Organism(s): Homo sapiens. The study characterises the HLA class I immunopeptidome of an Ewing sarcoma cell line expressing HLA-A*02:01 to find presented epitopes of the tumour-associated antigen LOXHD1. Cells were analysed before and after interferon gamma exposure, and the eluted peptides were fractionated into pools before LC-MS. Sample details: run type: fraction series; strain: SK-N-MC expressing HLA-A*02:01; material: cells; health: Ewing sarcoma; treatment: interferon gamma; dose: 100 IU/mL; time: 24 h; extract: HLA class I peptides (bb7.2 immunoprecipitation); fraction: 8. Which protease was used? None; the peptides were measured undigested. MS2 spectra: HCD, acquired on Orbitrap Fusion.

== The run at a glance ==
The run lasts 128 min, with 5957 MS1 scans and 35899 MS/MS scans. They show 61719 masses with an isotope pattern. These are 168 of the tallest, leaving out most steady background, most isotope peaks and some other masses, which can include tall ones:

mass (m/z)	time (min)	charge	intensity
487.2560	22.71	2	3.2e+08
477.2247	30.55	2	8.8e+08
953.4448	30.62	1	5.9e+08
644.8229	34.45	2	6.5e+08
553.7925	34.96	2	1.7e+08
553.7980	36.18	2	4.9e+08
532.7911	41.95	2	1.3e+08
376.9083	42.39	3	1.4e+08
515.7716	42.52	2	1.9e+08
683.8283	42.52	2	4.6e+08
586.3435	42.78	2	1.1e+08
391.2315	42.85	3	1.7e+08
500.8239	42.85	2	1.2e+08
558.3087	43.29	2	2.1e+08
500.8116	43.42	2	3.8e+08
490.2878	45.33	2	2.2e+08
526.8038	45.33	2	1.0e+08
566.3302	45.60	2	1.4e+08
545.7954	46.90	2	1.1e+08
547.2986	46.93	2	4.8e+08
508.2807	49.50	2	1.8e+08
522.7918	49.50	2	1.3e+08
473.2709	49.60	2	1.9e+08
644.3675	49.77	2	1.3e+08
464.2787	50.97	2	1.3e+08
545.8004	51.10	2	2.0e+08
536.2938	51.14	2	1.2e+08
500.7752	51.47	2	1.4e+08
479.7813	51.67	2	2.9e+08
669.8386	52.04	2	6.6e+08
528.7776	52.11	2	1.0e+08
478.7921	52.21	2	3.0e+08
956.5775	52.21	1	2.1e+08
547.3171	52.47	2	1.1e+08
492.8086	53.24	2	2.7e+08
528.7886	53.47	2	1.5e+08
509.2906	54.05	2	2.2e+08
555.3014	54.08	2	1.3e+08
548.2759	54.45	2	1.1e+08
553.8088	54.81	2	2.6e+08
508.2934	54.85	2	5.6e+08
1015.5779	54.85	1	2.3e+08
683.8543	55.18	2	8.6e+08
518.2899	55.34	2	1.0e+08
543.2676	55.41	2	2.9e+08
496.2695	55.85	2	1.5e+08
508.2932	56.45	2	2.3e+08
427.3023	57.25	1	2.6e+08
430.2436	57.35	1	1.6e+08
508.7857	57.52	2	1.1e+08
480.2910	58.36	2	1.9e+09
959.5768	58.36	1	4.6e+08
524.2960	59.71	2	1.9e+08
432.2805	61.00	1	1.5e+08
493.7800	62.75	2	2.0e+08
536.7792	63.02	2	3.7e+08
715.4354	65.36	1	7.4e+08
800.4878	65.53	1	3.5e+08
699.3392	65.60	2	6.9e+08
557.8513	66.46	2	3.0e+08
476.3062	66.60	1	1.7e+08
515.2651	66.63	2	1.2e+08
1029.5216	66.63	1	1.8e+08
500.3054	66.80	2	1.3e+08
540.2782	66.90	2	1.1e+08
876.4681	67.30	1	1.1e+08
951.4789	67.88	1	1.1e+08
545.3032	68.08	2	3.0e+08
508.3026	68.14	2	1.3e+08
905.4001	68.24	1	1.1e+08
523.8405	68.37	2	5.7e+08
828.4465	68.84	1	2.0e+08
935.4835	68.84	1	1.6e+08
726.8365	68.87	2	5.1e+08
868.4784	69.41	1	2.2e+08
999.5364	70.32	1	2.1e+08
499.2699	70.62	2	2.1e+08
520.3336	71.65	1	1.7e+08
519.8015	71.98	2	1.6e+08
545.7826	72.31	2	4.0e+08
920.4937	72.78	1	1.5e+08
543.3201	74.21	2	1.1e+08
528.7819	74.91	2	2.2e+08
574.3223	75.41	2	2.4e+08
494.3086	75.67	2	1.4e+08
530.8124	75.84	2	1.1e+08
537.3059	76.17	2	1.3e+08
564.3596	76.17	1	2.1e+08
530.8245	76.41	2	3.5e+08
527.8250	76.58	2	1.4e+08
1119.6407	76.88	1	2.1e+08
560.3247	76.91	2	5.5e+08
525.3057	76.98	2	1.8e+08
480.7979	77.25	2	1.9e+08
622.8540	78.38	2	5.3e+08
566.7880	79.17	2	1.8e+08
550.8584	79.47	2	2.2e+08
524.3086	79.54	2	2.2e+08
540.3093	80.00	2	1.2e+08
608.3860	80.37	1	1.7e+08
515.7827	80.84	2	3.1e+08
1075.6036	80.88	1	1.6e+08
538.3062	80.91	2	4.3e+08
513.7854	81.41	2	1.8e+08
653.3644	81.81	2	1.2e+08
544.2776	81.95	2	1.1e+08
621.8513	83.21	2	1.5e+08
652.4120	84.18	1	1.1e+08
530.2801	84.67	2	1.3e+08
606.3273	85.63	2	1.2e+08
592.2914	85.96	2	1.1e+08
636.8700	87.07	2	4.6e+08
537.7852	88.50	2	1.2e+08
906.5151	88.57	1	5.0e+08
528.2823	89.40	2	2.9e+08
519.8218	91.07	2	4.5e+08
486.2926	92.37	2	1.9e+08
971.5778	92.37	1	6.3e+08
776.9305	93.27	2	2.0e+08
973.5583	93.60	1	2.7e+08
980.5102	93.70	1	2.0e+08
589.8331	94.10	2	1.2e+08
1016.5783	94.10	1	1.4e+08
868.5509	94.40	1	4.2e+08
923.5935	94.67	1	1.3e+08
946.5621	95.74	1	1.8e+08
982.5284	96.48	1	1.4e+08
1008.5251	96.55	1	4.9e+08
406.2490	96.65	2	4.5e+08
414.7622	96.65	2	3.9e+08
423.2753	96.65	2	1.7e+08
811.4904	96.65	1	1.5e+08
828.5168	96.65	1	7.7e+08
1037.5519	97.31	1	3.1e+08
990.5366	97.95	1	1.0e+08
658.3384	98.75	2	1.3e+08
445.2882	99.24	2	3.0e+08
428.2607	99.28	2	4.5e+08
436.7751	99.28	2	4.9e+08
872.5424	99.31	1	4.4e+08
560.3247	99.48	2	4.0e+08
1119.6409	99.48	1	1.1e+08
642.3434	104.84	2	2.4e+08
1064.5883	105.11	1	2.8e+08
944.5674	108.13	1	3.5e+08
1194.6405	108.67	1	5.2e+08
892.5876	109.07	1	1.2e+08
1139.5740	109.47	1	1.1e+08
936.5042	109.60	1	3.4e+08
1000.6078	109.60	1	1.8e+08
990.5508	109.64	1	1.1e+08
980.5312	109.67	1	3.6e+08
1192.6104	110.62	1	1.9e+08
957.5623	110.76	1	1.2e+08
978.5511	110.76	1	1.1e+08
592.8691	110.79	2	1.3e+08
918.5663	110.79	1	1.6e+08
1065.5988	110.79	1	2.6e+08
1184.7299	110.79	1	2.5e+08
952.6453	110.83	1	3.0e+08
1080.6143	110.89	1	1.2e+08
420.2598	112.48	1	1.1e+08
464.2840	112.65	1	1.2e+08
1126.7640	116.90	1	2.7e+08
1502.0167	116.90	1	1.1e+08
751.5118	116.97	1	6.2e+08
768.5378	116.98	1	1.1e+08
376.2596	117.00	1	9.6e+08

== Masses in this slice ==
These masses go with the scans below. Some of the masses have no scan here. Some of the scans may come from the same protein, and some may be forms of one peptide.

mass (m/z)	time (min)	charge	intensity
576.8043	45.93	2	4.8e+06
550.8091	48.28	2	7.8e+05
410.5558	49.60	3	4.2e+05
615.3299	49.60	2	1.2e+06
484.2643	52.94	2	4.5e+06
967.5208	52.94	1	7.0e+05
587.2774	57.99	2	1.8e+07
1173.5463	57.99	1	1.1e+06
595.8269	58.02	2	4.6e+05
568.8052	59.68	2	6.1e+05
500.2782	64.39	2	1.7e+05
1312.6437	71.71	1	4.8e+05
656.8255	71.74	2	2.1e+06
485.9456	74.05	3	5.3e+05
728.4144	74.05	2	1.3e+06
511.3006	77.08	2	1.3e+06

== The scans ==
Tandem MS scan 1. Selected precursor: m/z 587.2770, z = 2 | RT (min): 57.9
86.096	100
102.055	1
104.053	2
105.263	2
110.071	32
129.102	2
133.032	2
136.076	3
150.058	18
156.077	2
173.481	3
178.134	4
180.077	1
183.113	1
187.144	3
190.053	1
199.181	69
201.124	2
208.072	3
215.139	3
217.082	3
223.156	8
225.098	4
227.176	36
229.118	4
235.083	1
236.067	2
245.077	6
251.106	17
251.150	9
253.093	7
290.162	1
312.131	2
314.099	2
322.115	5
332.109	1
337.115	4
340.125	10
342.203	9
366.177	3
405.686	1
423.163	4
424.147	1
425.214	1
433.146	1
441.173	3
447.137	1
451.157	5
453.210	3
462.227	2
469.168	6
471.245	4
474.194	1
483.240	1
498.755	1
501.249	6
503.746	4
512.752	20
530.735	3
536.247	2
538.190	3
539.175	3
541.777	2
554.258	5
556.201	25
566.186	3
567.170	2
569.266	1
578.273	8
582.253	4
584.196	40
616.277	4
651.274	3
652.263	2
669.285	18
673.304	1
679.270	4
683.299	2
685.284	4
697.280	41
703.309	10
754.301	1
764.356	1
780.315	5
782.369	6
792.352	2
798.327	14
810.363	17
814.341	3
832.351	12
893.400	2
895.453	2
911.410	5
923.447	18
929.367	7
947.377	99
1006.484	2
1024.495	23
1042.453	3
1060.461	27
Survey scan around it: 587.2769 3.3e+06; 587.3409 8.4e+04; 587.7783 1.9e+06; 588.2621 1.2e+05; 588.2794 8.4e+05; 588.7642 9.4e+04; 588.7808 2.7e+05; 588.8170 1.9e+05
Putative peptide: ILDESDHITM (confident, 99%)
Peak labels:
mz,ion
150.06,y1
251.11,y2
501.25,y4
616.28,y5
703.31,y6
832.35,y7
947.38,y8
474.19,y8(2+)
1060.46,y9
530.74,y9(2+)
227.18,b2
342.20,b3
471.25,b4
673.30,b6
810.36,b7
405.69,b7(2+)
923.45,b8
462.23,b8(2+)
1024.50,b9
512.75,b9(2+)
483.24,y4-H2O
814.34,y7-H2O
929.37,y8-H2O
1042.45,y9-H2O
792.35,b7-H2O
1006.48,b9-H2O
503.75,b9-H2O(2+)
199.18,a2
782.37,a7
895.45,a8
578.27,precursor-H2O(2+)
187.14,int IT-CO
201.12,int LD-CO
215.14,int IT
217.08,int ES
223.16,int HI-CO
225.10,int DH-CO
229.12,int LD
245.08,int DE
251.15,int HI
253.09,int DH
314.10,int DES-H2O
322.12,int SDH-H2O
332.11,int DES
340.13,int SDH
366.18,int DHI
447.14,int DESD
453.21,int SDHI
469.17,int ESDH
86.10,imm L/I
102.06,imm E
104.05,imm M
110.07,imm H

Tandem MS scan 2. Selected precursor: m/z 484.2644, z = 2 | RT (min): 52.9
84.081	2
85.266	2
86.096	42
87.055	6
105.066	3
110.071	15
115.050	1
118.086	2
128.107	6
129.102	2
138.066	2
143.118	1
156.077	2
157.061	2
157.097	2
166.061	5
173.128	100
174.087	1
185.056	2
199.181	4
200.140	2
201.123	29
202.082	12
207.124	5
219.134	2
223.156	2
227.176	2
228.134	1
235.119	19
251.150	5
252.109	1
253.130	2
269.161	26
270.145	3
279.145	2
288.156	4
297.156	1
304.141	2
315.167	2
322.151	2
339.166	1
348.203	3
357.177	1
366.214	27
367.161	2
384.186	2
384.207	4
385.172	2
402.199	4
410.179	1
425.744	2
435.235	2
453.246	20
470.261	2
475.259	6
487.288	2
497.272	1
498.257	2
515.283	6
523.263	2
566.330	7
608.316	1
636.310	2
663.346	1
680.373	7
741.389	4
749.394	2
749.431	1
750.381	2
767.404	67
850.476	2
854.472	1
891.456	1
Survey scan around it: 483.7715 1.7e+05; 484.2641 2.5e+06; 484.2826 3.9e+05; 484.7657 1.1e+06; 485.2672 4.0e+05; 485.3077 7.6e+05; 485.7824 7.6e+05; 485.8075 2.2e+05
Putative peptide: SISNISPHL (confident, 99%)
Peak labels:
mz,ion
269.16,y2
366.21,y3
453.25,y4
566.33,y5
680.37,y6
767.40,y7
384.21,y7(2+)
201.12,b2
288.16,b3
402.20,b4
515.28,b5
251.15,y2-H2O
348.20,y3-H2O
435.24,y4-H2O
663.35,y6-NH3
749.39,y7-H2O
750.38,y7-NH3
270.15,b3-H2O
384.19,b4-H2O
385.17,b4-NH3
497.27,b5-H2O
498.26,b5-NH3
173.13,a2
487.29,a5
475.26,precursor-H2O(2+)
174.09,int SN-CO
200.14,int NI-CO
202.08,int SN
207.12,int PH-CO
228.13,int NI
235.12,int PH
297.16,int ISN-H2O
304.14,int SPH-H2O
315.17,int ISN
322.15,int SPH
86.10,imm L/I
87.06,imm N
110.07,imm H

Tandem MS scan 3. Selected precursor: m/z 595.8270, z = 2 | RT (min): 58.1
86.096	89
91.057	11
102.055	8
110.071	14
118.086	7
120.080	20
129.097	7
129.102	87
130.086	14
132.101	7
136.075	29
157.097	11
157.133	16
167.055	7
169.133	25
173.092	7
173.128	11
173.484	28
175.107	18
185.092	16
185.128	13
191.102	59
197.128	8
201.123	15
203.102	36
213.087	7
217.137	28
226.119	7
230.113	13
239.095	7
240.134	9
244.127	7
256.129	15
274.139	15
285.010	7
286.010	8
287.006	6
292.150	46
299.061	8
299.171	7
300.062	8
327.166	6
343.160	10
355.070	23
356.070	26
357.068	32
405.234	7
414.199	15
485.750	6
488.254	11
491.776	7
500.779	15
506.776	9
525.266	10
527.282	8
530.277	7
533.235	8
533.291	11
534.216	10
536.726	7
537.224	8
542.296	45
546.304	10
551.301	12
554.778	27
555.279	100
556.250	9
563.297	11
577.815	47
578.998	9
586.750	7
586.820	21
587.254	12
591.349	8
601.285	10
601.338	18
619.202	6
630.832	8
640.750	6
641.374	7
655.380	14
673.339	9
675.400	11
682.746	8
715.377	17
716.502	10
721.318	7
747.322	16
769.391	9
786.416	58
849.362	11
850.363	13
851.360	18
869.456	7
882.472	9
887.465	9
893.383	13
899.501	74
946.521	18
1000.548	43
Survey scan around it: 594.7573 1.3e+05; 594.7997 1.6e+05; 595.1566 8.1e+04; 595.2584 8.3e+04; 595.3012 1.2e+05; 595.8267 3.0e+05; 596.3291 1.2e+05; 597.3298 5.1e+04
Putative peptide: LMKDLNAITTA (confident, 99%)
Peak labels:
mz,ion
191.10,y2
292.15,y3
405.23,y4
946.52,y9
488.25,b4
601.34,b5
715.38,b6
786.42,b7
899.50,b8
1000.55,b9
500.78,b9(2+)
551.30,b10(2+)
173.09,y2-H2O
274.14,y3-H2O
530.28,y10-H2O(2+)
769.39,b7-NH3
882.47,b8-NH3
491.78,b9-H2O(2+)
542.30,b10-H2O(2+)
217.14,a2
586.82,precursor-H2O(2+)
299.17,int LNA
343.16,int DLN
414.20,int DLNA
86.10,imm L/I

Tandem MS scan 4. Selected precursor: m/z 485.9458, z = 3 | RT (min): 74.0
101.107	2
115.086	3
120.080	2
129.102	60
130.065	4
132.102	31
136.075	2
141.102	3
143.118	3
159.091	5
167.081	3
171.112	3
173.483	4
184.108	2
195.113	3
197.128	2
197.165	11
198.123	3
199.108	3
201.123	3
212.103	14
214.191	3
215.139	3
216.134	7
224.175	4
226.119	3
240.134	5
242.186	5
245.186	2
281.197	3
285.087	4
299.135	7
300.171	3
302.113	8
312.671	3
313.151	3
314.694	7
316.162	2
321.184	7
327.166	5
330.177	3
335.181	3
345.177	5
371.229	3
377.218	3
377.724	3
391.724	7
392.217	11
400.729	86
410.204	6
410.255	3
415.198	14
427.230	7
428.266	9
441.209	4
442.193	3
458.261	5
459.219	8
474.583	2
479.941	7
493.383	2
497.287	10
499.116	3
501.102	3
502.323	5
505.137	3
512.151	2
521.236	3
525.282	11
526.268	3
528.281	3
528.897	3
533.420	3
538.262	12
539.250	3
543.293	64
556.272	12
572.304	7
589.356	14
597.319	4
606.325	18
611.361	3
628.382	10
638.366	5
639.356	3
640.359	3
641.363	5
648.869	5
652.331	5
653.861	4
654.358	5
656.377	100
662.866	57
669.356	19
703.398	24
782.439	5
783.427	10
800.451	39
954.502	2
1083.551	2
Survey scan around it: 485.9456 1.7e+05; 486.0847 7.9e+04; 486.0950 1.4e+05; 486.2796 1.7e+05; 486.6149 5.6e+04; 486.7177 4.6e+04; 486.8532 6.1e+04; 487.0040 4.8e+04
Putative peptide: KLWDIPNSKEIL (confident, 99%)
Peak labels:
mz,ion
132.10,y1
245.19,y2
502.32,y4
589.36,y5
703.40,y6
800.45,y7
400.73,y7(2+)
242.19,b2
428.27,b3
543.29,b4
656.38,b5
377.22,b6(2+)
954.50,b8
606.33,b10(2+)
662.87,b11(2+)
782.44,y7-H2O
783.43,y7-NH3
391.72,y7-H2O(2+)
392.22,y7-NH3(2+)
224.18,b2-H2O
410.26,b3-H2O
525.28,b4-H2O
526.27,b4-NH3
638.37,b5-H2O
639.36,b5-NH3
597.32,b10-H2O(2+)
653.86,b11-H2O(2+)
654.36,b11-NH3(2+)
101.11,a1
214.19,a2
628.38,a5
479.94,precursor-H2O(3+)
184.11,int PN-CO
198.12,int SK-H2O
212.10,int PN
216.13,int SK
299.14,int PNS
300.17,int LW
302.11,int WD
327.17,int SKE-H2O
330.18,int NSK
345.18,int SKE
371.23,int KEI
415.20,int LWD
427.23,int PNSK
458.26,int SKEI
459.22,int NSKE
528.28,int LWDI
556.27,int PNSKE
669.36,int PNSKEI
159.09,imm W

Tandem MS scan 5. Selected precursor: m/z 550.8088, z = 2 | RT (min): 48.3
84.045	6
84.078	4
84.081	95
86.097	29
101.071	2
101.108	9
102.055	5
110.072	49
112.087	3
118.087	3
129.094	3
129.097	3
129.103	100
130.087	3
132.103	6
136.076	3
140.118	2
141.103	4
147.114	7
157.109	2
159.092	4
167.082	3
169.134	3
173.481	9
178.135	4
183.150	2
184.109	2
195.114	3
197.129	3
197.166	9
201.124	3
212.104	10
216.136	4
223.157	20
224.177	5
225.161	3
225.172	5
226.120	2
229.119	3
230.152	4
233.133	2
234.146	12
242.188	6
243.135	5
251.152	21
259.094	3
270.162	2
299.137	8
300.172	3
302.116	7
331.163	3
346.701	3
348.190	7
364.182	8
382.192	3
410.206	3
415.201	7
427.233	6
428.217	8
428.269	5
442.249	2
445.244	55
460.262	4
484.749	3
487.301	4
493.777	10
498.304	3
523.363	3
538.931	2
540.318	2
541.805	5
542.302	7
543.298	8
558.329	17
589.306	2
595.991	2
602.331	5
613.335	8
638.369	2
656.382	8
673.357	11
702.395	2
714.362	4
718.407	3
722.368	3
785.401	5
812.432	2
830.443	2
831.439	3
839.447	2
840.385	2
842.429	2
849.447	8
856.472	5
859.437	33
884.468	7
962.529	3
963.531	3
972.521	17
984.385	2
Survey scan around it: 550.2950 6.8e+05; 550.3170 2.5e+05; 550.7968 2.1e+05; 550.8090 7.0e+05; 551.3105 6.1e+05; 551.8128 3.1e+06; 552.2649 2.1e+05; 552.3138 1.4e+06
Against scan 4, the neutral mass is about 355.21 Da lighter. Shared peaks include that scan's b2, b3, b4 and b5. Moved by the same mass: scan 4's y4 to 147.11 (y1 here), y5 to 234.15 (y2 here), y6 to 348.19 (y3 here), y7 to 445.24 (y4 here).
Putative peptide: KLWDIPNSK (confident, 99%)
Peak labels:
mz,ion
147.11,y1
234.15,y2
348.19,y3
445.24,y4
558.33,y5
673.36,y6
859.44,y7
972.52,y8
242.19,b2
428.27,b3
543.30,b4
656.38,b5
129.10,y1-H2O
130.09,y1-NH3
216.14,y2-H2O
331.16,y3-NH3
427.23,y4-H2O
428.22,y4-NH3
540.32,y5-H2O
224.18,b2-H2O
225.16,b2-NH3
638.37,b5-H2O
101.11,a1
541.81,precursor-H2O(2+)
542.30,precursor-NH3(2+)
299.14,int PNS
415.20,int LWD
84.08,imm K-NH3
86.10,imm L/I
159.09,imm W
Further peaks fit a co-eluting peptide: HLMTKVEEL, 2+, precursor 550.29. Ions: y1 132.10, b2 251.15, b3 382.19, y6 718.41, b7 839.45, y7 849.45, y8 962.53

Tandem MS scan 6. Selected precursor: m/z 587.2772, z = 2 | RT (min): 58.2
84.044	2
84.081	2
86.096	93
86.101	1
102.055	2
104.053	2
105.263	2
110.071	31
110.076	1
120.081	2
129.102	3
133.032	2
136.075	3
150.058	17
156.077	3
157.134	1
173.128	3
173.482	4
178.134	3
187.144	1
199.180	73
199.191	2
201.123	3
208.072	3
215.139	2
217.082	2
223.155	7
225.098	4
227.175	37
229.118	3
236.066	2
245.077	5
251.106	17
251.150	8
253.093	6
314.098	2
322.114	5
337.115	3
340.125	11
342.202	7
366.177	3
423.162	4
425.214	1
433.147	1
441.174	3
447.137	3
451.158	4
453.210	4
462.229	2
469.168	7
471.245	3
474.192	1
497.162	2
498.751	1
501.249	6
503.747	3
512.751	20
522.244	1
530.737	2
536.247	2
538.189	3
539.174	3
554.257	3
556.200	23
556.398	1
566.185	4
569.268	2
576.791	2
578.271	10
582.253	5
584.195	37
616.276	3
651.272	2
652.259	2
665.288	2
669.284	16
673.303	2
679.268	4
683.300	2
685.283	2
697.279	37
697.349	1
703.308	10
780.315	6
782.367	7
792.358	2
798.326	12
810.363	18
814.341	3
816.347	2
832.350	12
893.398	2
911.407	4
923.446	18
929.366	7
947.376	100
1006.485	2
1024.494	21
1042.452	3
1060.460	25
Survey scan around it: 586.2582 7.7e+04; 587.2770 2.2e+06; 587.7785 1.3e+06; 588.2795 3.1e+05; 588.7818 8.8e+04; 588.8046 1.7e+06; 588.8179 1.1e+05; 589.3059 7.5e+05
The same precursor as scan 1 and at about the same time. The peaks in common include that scan's y4, y5, y6, y7, y8, y8(2+), y9 and y9(2+).
Putative peptide: ILDESDHITM (confident, 99%)
Peak labels:
mz,ion
150.06,y1
251.11,y2
501.25,y4
616.28,y5
703.31,y6
832.35,y7
947.38,y8
474.19,y8(2+)
1060.46,y9
530.74,y9(2+)
227.18,b2
342.20,b3
471.25,b4
673.30,b6
810.36,b7
923.45,b8
462.23,b8(2+)
1024.49,b9
512.75,b9(2+)
814.34,y7-H2O
929.37,y8-H2O
1042.45,y9-H2O
792.36,b7-H2O
1006.49,b9-H2O
503.75,b9-H2O(2+)
199.18,a2
782.37,a7
578.27,precursor-H2O(2+)
187.14,int IT-CO
201.12,int LD-CO
215.14,int IT
217.08,int ES
223.16,int HI-CO
225.10,int DH-CO
229.12,int LD
245.08,int DE
251.15,int HI
253.09,int DH
322.11,int SDH-H2O
340.13,int SDH
366.18,int DHI
447.14,int DESD
453.21,int SDHI
469.17,int ESDH
84.04,imm E-H2O
86.10,imm L/I
102.06,imm E
104.05,imm M
110.07,imm H

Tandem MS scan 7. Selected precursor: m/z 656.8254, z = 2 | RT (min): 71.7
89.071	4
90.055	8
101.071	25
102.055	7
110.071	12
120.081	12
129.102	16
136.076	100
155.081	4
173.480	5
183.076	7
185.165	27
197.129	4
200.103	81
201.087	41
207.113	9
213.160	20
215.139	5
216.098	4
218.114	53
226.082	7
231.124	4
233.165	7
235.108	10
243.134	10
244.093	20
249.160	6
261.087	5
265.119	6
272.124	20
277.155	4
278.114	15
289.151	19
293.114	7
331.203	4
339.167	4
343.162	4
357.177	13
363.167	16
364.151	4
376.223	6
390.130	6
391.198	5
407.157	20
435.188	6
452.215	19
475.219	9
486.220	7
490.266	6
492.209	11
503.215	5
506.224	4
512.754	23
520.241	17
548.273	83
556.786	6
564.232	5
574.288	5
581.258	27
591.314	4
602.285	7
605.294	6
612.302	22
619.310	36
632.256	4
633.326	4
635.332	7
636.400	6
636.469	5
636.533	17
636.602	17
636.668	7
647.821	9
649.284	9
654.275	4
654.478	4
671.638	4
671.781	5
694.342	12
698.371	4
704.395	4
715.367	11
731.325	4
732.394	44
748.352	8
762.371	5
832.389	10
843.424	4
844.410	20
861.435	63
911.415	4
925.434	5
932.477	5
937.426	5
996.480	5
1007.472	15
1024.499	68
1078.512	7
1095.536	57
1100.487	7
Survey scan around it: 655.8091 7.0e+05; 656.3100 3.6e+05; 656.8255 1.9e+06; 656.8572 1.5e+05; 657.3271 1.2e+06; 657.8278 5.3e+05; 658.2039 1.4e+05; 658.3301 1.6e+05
Putative peptide: VLYNEIEYAQA (confident, 99%)
Peak labels:
mz,ion
90.06,y1
218.11,y2
289.15,y3
452.22,y4
581.26,y5
694.34,y6
937.43,y8
1100.49,y9
213.16,b2
376.22,b3
490.27,b4
619.31,b5
732.39,b6
861.44,b7
1024.50,b8
1095.54,b9
200.10,y2-H2O
201.09,y2-NH3
272.12,y3-NH3
435.19,y4-NH3
564.23,y5-NH3
602.29,b5-NH3
715.37,b6-NH3
843.42,b7-H2O
844.41,b7-NH3
1007.47,b8-NH3
1078.51,b9-NH3
185.17,a2
591.31,a5
704.40,a6
647.82,precursor-H2O(2+)
207.11,int YA-CO
215.14,int EI-CO
216.10,int NE-CO
226.08,int NE-H2O
235.11,int YA
243.13,int EI
244.09,int NE
249.16,int LY-CO
265.12,int EY-CO
277.16,int LY
278.11,int YN
293.11,int EY
339.17,int NEI-H2O
357.18,int NEI
363.17,int YAQ
364.15,int EYA
391.20,int LYN
407.16,int YNE
486.22,int NEIE
492.21,int EYAQ
520.24,int LYNE
101.07,imm Q
102.06,imm E
136.08,imm Y

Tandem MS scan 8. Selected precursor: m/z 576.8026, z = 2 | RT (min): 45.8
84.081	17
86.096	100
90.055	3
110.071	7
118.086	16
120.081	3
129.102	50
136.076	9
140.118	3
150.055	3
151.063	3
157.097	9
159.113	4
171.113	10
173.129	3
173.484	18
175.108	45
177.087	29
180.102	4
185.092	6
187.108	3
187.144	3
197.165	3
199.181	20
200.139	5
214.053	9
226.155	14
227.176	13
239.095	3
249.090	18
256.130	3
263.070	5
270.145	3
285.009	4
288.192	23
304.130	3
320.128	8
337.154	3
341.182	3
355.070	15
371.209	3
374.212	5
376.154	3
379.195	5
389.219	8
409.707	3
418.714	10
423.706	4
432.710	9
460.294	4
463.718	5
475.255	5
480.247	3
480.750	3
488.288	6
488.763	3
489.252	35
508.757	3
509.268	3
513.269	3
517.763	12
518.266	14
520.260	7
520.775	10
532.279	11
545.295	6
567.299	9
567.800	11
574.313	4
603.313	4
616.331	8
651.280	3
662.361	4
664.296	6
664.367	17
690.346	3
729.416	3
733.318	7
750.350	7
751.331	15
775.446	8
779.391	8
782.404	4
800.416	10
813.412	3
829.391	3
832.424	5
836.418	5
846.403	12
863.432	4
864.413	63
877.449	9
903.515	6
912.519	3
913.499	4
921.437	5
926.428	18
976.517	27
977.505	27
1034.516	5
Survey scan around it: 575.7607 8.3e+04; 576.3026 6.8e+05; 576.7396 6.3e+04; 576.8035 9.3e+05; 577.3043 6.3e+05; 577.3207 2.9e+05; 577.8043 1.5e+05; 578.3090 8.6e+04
Putative peptide: ILM[Oxidation]DPKYVSA (confident, 99%)
Peak labels:
mz,ion
90.06,y1
177.09,y2
664.37,y6
779.39,y7
926.43,y8
463.72,y8(2+)
520.26,y9(2+)
227.18,b2
374.21,b3
877.45,b7
976.52,b8
488.76,b8(2+)
532.28,b9(2+)
912.52,b8-CH4SO
480.25,b8-NH3(2+)
199.18,a2
567.80,precursor-H2O(2+)
341.18,int DPK
376.15,int LM[Oxidation]D
389.22,int PKY
488.29,int PKYV
84.08,imm K-NH3
86.10,imm L/I
136.08,imm Y
480.75,b8-NH3(2+) M+1
Further peaks fit a co-eluting peptide: TM[Oxidation]AKESSIIGV, 2+, precursor 576.30. Ions: y1 118.09, y2 175.11, b2 249.09, y3 288.19, b3 320.13, b6 664.30, b7 751.33, b8 864.41, y9 903.52, b10 1034.52

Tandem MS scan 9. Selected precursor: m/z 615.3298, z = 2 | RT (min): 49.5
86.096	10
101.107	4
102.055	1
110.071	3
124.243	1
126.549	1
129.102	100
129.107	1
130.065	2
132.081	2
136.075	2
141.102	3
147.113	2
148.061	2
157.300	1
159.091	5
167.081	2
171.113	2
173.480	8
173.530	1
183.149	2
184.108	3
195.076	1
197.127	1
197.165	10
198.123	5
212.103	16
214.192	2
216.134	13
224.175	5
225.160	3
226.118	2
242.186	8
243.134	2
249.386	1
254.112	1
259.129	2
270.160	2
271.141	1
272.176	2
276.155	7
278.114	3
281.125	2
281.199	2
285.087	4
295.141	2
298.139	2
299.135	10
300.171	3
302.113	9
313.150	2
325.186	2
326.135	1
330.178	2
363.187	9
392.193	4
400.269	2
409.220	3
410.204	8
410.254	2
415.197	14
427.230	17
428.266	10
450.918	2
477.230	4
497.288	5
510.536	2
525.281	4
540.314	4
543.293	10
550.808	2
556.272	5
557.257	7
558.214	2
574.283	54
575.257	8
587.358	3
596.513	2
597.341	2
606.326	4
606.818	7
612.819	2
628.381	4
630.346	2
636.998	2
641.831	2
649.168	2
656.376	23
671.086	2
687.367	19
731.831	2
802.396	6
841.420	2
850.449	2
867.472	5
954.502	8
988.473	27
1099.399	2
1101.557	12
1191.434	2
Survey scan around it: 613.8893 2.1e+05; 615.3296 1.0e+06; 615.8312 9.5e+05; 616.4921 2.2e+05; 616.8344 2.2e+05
Compared with scan 5, this peptide measures about 129.04 Da heavier. Recurring here: that scan's b2, b3, b4 and b5. Moved by the same mass: scan 5's y1 to 276.16 (y2 here), y2 to 363.19 (y3 here), y3 to 477.23 (y4 here), y4 to 574.28 (y5 here), y5 to 687.37 (y6 here).
Putative peptide: KLWDIPNSKE (confident, 99%)
Peak labels:
mz,ion
148.06,y1
276.16,y2
363.19,y3
477.23,y4
574.28,y5
687.37,y6
802.40,y7
988.47,y8
1101.56,y9
242.19,b2
428.27,b3
543.29,b4
656.38,b5
867.47,b7
954.50,b8
259.13,y2-NH3
556.27,y5-H2O
557.26,y5-NH3
224.18,b2-H2O
225.16,b2-NH3
410.25,b3-H2O
525.28,b4-H2O
850.45,b7-NH3
101.11,a1
214.19,a2
400.27,a3
628.38,a5
606.33,precursor-H2O(2+)
606.82,precursor-NH3(2+)
184.11,int PN-CO
198.12,int SK-H2O
212.10,int PN
216.13,int SK
272.18,int LW-CO
281.13,int PNS-H2O
299.14,int PNS
300.17,int LW
302.11,int WD
325.19,int IPN
330.18,int NSK
415.20,int LWD
427.23,int PNSK
86.10,imm L/I
102.06,imm E
159.09,imm W

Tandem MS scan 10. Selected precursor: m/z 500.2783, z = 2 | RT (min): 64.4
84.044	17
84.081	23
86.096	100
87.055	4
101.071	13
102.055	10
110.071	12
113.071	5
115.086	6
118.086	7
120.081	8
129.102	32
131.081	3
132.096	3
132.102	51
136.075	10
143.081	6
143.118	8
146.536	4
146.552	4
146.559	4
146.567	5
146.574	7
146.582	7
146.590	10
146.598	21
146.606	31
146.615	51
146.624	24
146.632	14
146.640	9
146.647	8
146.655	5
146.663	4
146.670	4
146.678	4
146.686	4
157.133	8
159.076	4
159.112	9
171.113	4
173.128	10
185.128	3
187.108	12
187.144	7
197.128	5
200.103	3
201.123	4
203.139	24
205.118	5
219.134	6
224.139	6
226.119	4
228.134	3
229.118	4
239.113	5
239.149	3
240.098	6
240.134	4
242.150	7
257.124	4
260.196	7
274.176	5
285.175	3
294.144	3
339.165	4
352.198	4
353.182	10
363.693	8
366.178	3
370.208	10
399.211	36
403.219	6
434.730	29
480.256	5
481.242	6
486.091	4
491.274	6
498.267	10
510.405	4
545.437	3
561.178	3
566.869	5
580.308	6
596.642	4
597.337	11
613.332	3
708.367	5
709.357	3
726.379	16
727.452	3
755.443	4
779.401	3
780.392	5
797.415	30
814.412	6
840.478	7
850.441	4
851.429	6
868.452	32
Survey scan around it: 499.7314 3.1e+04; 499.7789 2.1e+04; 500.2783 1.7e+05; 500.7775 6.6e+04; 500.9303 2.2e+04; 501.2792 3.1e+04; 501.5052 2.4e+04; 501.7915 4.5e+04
Putative peptide: QLQQVEAAL (confident, 99%)
Peak labels:
mz,ion
132.10,y1
203.14,y2
274.18,y3
403.22,y4
242.15,b2
370.21,b3
498.27,b4
597.34,b5
726.38,b6
797.42,b7
868.45,b8
185.13,y2-H2O
224.14,b2-H2O
352.20,b3-H2O
353.18,b3-NH3
480.26,b4-H2O
481.24,b4-NH3
580.31,b5-NH3
708.37,b6-H2O
709.36,b6-NH3
779.40,b7-H2O
780.39,b7-NH3
850.44,b8-H2O
851.43,b8-NH3
101.07,a1
491.27,precursor-H2O(2+)
84.04,imm E-H2O
86.10,imm L/I
102.06,imm E

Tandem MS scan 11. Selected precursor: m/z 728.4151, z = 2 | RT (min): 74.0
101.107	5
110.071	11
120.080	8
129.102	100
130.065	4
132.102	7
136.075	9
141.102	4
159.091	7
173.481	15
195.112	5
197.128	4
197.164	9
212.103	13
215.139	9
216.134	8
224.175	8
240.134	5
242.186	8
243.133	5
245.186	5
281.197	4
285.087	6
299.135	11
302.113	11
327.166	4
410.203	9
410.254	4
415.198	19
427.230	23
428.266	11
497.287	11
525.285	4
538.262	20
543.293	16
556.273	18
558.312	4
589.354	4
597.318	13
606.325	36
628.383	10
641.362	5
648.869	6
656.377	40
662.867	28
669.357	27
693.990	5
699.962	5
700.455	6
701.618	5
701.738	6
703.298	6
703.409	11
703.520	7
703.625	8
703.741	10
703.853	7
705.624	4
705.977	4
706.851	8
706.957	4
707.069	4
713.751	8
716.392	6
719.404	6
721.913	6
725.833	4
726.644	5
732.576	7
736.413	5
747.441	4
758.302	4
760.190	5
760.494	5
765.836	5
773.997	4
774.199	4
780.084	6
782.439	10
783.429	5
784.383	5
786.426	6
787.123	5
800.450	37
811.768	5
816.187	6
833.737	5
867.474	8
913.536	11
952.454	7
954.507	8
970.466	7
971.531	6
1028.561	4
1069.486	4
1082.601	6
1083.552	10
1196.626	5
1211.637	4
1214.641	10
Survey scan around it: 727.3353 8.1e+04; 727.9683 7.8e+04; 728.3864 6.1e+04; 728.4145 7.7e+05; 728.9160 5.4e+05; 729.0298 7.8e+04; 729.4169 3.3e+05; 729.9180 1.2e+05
Same neutral mass as scan 4, at another charge and at about the same time. Shared peaks include that scan's b5, b8, b10(2+), b11(2+), y1, y2, y5 and y7.
Putative peptide: KLWDIPNSKEIL (confident, 99%)
Peak labels:
mz,ion
132.10,y1
245.19,y2
589.35,y5
800.45,y7
913.54,y8
1028.56,y9
1214.64,y10
242.19,b2
428.27,b3
543.29,b4
656.38,b5
867.47,b7
954.51,b8
1082.60,b9
1211.64,b10
606.33,b10(2+)
662.87,b11(2+)
782.44,y7-H2O
783.43,y7-NH3
1196.63,y10-H2O
224.18,b2-H2O
410.25,b3-H2O
525.29,b4-H2O
597.32,b10-H2O(2+)
101.11,a1
628.38,a5
719.40,precursor-H2O(2+)
299.14,int PNS
415.20,int LWD
427.23,int PNSK
556.27,int PNSKE
669.36,int PNSKEI
159.09,imm W

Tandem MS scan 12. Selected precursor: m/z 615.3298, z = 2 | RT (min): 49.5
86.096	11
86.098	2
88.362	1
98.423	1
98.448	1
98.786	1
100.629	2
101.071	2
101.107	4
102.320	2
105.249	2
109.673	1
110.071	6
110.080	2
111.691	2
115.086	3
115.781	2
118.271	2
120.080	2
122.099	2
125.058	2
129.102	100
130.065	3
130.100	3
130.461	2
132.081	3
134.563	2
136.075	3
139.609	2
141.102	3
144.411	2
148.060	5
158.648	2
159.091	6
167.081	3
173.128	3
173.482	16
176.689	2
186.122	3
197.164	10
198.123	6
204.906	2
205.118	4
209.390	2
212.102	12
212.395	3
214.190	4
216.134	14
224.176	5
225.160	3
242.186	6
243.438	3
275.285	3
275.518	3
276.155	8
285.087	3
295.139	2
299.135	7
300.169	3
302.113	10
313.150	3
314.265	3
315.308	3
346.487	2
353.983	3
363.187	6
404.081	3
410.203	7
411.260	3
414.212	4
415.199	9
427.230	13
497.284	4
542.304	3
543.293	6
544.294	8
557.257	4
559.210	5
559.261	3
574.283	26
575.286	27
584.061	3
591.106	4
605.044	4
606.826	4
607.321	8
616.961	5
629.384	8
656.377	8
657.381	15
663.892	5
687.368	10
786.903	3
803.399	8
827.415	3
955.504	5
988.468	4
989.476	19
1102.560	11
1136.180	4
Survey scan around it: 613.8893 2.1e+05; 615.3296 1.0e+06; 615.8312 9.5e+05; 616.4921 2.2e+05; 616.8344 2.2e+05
The same precursor as scan 9 and at about the same time. Shared peaks include that scan's b4, b5, y1, y2, y3, y5, y6 and y8.
Putative peptide: KLWDIPNSKE (confident, 99%)
Peak labels:
mz,ion
148.06,y1
276.16,y2
363.19,y3
574.28,y5
687.37,y6
988.47,y8
242.19,b2
543.29,b4
656.38,b5
557.26,y5-NH3
224.18,b2-H2O
225.16,b2-NH3
101.11,a1
214.19,a2
299.14,int PNS
415.20,int LWD
427.23,int PNSK
86.10,imm L/I
159.09,imm W

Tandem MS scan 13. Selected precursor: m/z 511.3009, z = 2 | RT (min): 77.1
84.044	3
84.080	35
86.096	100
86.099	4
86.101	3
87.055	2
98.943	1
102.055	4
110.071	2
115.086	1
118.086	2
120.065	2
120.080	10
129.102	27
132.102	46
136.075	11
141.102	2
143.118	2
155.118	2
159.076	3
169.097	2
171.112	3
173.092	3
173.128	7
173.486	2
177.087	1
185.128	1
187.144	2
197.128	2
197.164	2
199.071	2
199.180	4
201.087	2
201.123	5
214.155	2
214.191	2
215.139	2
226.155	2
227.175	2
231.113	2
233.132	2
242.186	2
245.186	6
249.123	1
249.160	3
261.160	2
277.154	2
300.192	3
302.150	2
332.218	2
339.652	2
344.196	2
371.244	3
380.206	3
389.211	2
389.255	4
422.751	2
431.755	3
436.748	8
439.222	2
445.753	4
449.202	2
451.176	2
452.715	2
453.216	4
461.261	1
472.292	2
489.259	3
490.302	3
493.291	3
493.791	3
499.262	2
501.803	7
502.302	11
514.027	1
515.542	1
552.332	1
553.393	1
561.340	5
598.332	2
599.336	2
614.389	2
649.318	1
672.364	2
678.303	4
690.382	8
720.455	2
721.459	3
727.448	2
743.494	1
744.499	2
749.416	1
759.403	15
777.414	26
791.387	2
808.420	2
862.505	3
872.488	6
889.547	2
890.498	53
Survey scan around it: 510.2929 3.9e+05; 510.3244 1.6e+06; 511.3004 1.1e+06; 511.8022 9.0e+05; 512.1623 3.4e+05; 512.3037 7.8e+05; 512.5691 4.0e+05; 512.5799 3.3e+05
Putative peptide: KLFTAESLI (confident, 99%)
Peak labels:
mz,ion
132.10,y1
245.19,y2
332.22,y3
461.26,y4
242.19,b2
389.26,b3
490.30,b4
561.34,b5
690.38,b6
777.41,b7
389.21,b7(2+)
890.50,b8
445.75,b8(2+)
227.18,y2-H2O
371.24,b3-H2O
472.29,b4-H2O
759.40,b7-H2O
380.21,b7-H2O(2+)
872.49,b8-H2O
436.75,b8-H2O(2+)
214.19,a2
749.42,a7
862.51,a8
173.09,int TA
173.13,int SL-CO
201.09,int AE
201.12,int SL
231.11,int FT-H2O
249.12,int FT
261.16,int LF
449.20,int FTAE
84.04,imm E-H2O
84.08,imm K-NH3
86.10,imm L/I
102.06,imm E
120.08,imm F

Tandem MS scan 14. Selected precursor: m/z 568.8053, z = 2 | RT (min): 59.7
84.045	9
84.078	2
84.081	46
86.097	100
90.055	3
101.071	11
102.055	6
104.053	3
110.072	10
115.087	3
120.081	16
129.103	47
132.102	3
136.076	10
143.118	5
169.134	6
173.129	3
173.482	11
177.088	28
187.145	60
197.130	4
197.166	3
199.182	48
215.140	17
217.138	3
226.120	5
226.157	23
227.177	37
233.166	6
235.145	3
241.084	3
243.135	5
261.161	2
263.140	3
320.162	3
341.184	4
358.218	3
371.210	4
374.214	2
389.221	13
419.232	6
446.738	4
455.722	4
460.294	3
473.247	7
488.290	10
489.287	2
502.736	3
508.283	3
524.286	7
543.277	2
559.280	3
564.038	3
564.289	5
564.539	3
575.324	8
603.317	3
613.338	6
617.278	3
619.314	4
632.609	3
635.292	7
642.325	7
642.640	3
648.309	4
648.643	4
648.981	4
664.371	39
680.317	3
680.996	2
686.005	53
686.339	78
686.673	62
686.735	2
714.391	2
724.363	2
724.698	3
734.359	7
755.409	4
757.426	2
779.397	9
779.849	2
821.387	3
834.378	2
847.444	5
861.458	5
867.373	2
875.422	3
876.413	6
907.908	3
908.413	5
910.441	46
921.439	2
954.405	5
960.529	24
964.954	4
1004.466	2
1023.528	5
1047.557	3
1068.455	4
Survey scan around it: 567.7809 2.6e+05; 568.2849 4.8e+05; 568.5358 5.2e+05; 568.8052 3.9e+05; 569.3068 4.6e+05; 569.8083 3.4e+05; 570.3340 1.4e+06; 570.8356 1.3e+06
Relative to scan 8, this peptide measures about 15.99 Da lighter. Shared peaks include that scan's b2, y1, y2, y6 and y7. Shifted by that mass, divided by the ion's charge: that scan's b3 to 358.22, b7 to 861.46, b8 to 960.53, b9(2+) to 524.29, y8 to 910.44.
Putative peptide: ILMDPKYVSA (confident, 99%)
Peak labels:
mz,ion
90.06,y1
177.09,y2
664.37,y6
779.40,y7
910.44,y8
455.72,y8(2+)
1023.53,y9
227.18,b2
358.22,b3
473.25,b4
861.46,b7
960.53,b8
1047.56,b9
524.29,b9(2+)
341.18,b6-NH3(2+)
199.18,a2
389.22,int PKY
488.29,int PKYV
575.32,int PKYVS
84.08,imm K-NH3
86.10,imm L/I
104.05,imm M
136.08,imm Y

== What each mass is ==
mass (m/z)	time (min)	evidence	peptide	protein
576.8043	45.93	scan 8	ILM[Oxidation]DPKYVSA	SPEN
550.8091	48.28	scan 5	KLWDIPNSK	UTP15
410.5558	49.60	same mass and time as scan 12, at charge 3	KLWDIPNSKE	UTP15
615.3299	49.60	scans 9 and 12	KLWDIPNSKE	UTP15
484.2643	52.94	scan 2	SISNISPHL	SPEN
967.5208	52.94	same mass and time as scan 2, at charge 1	SISNISPHL	SPEN
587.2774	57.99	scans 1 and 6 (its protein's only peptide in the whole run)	ILDESDHITM	RIOK2 (rests on one peptide)
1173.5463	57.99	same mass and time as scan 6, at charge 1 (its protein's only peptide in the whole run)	ILDESDHITM	RIOK2 (rests on one peptide)
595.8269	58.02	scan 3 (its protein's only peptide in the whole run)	LMKDLNAITTA	NEO1 (rests on one peptide)
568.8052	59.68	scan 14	ILMDPKYVSA	SPEN
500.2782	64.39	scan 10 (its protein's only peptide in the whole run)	QLQQVEAAL	SMNDC1 (rests on one peptide)
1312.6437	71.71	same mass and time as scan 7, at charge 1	VLYNEIEYAQA	SPEN
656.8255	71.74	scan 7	VLYNEIEYAQA	SPEN
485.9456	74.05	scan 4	KLWDIPNSKEIL	UTP15
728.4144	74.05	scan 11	KLWDIPNSKEIL	UTP15
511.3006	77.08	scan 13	KLFTAESLI	ARCN1

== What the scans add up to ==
- Scans 2, 7, 8 and 14: 3 peptides of Msx2-interacting protein (SPEN, Q96T58). These scans cover residues 557-567, 2537-2546 and 3649-3657 of its 3664 residues.
- Scans 4, 5, 9, 11 and 12: 3 peptides of U3 small nucleolar RNA-associated protein 15 homolog (UTP15, Q8TED0). These scans cover residues 147-158 of its 518 residues.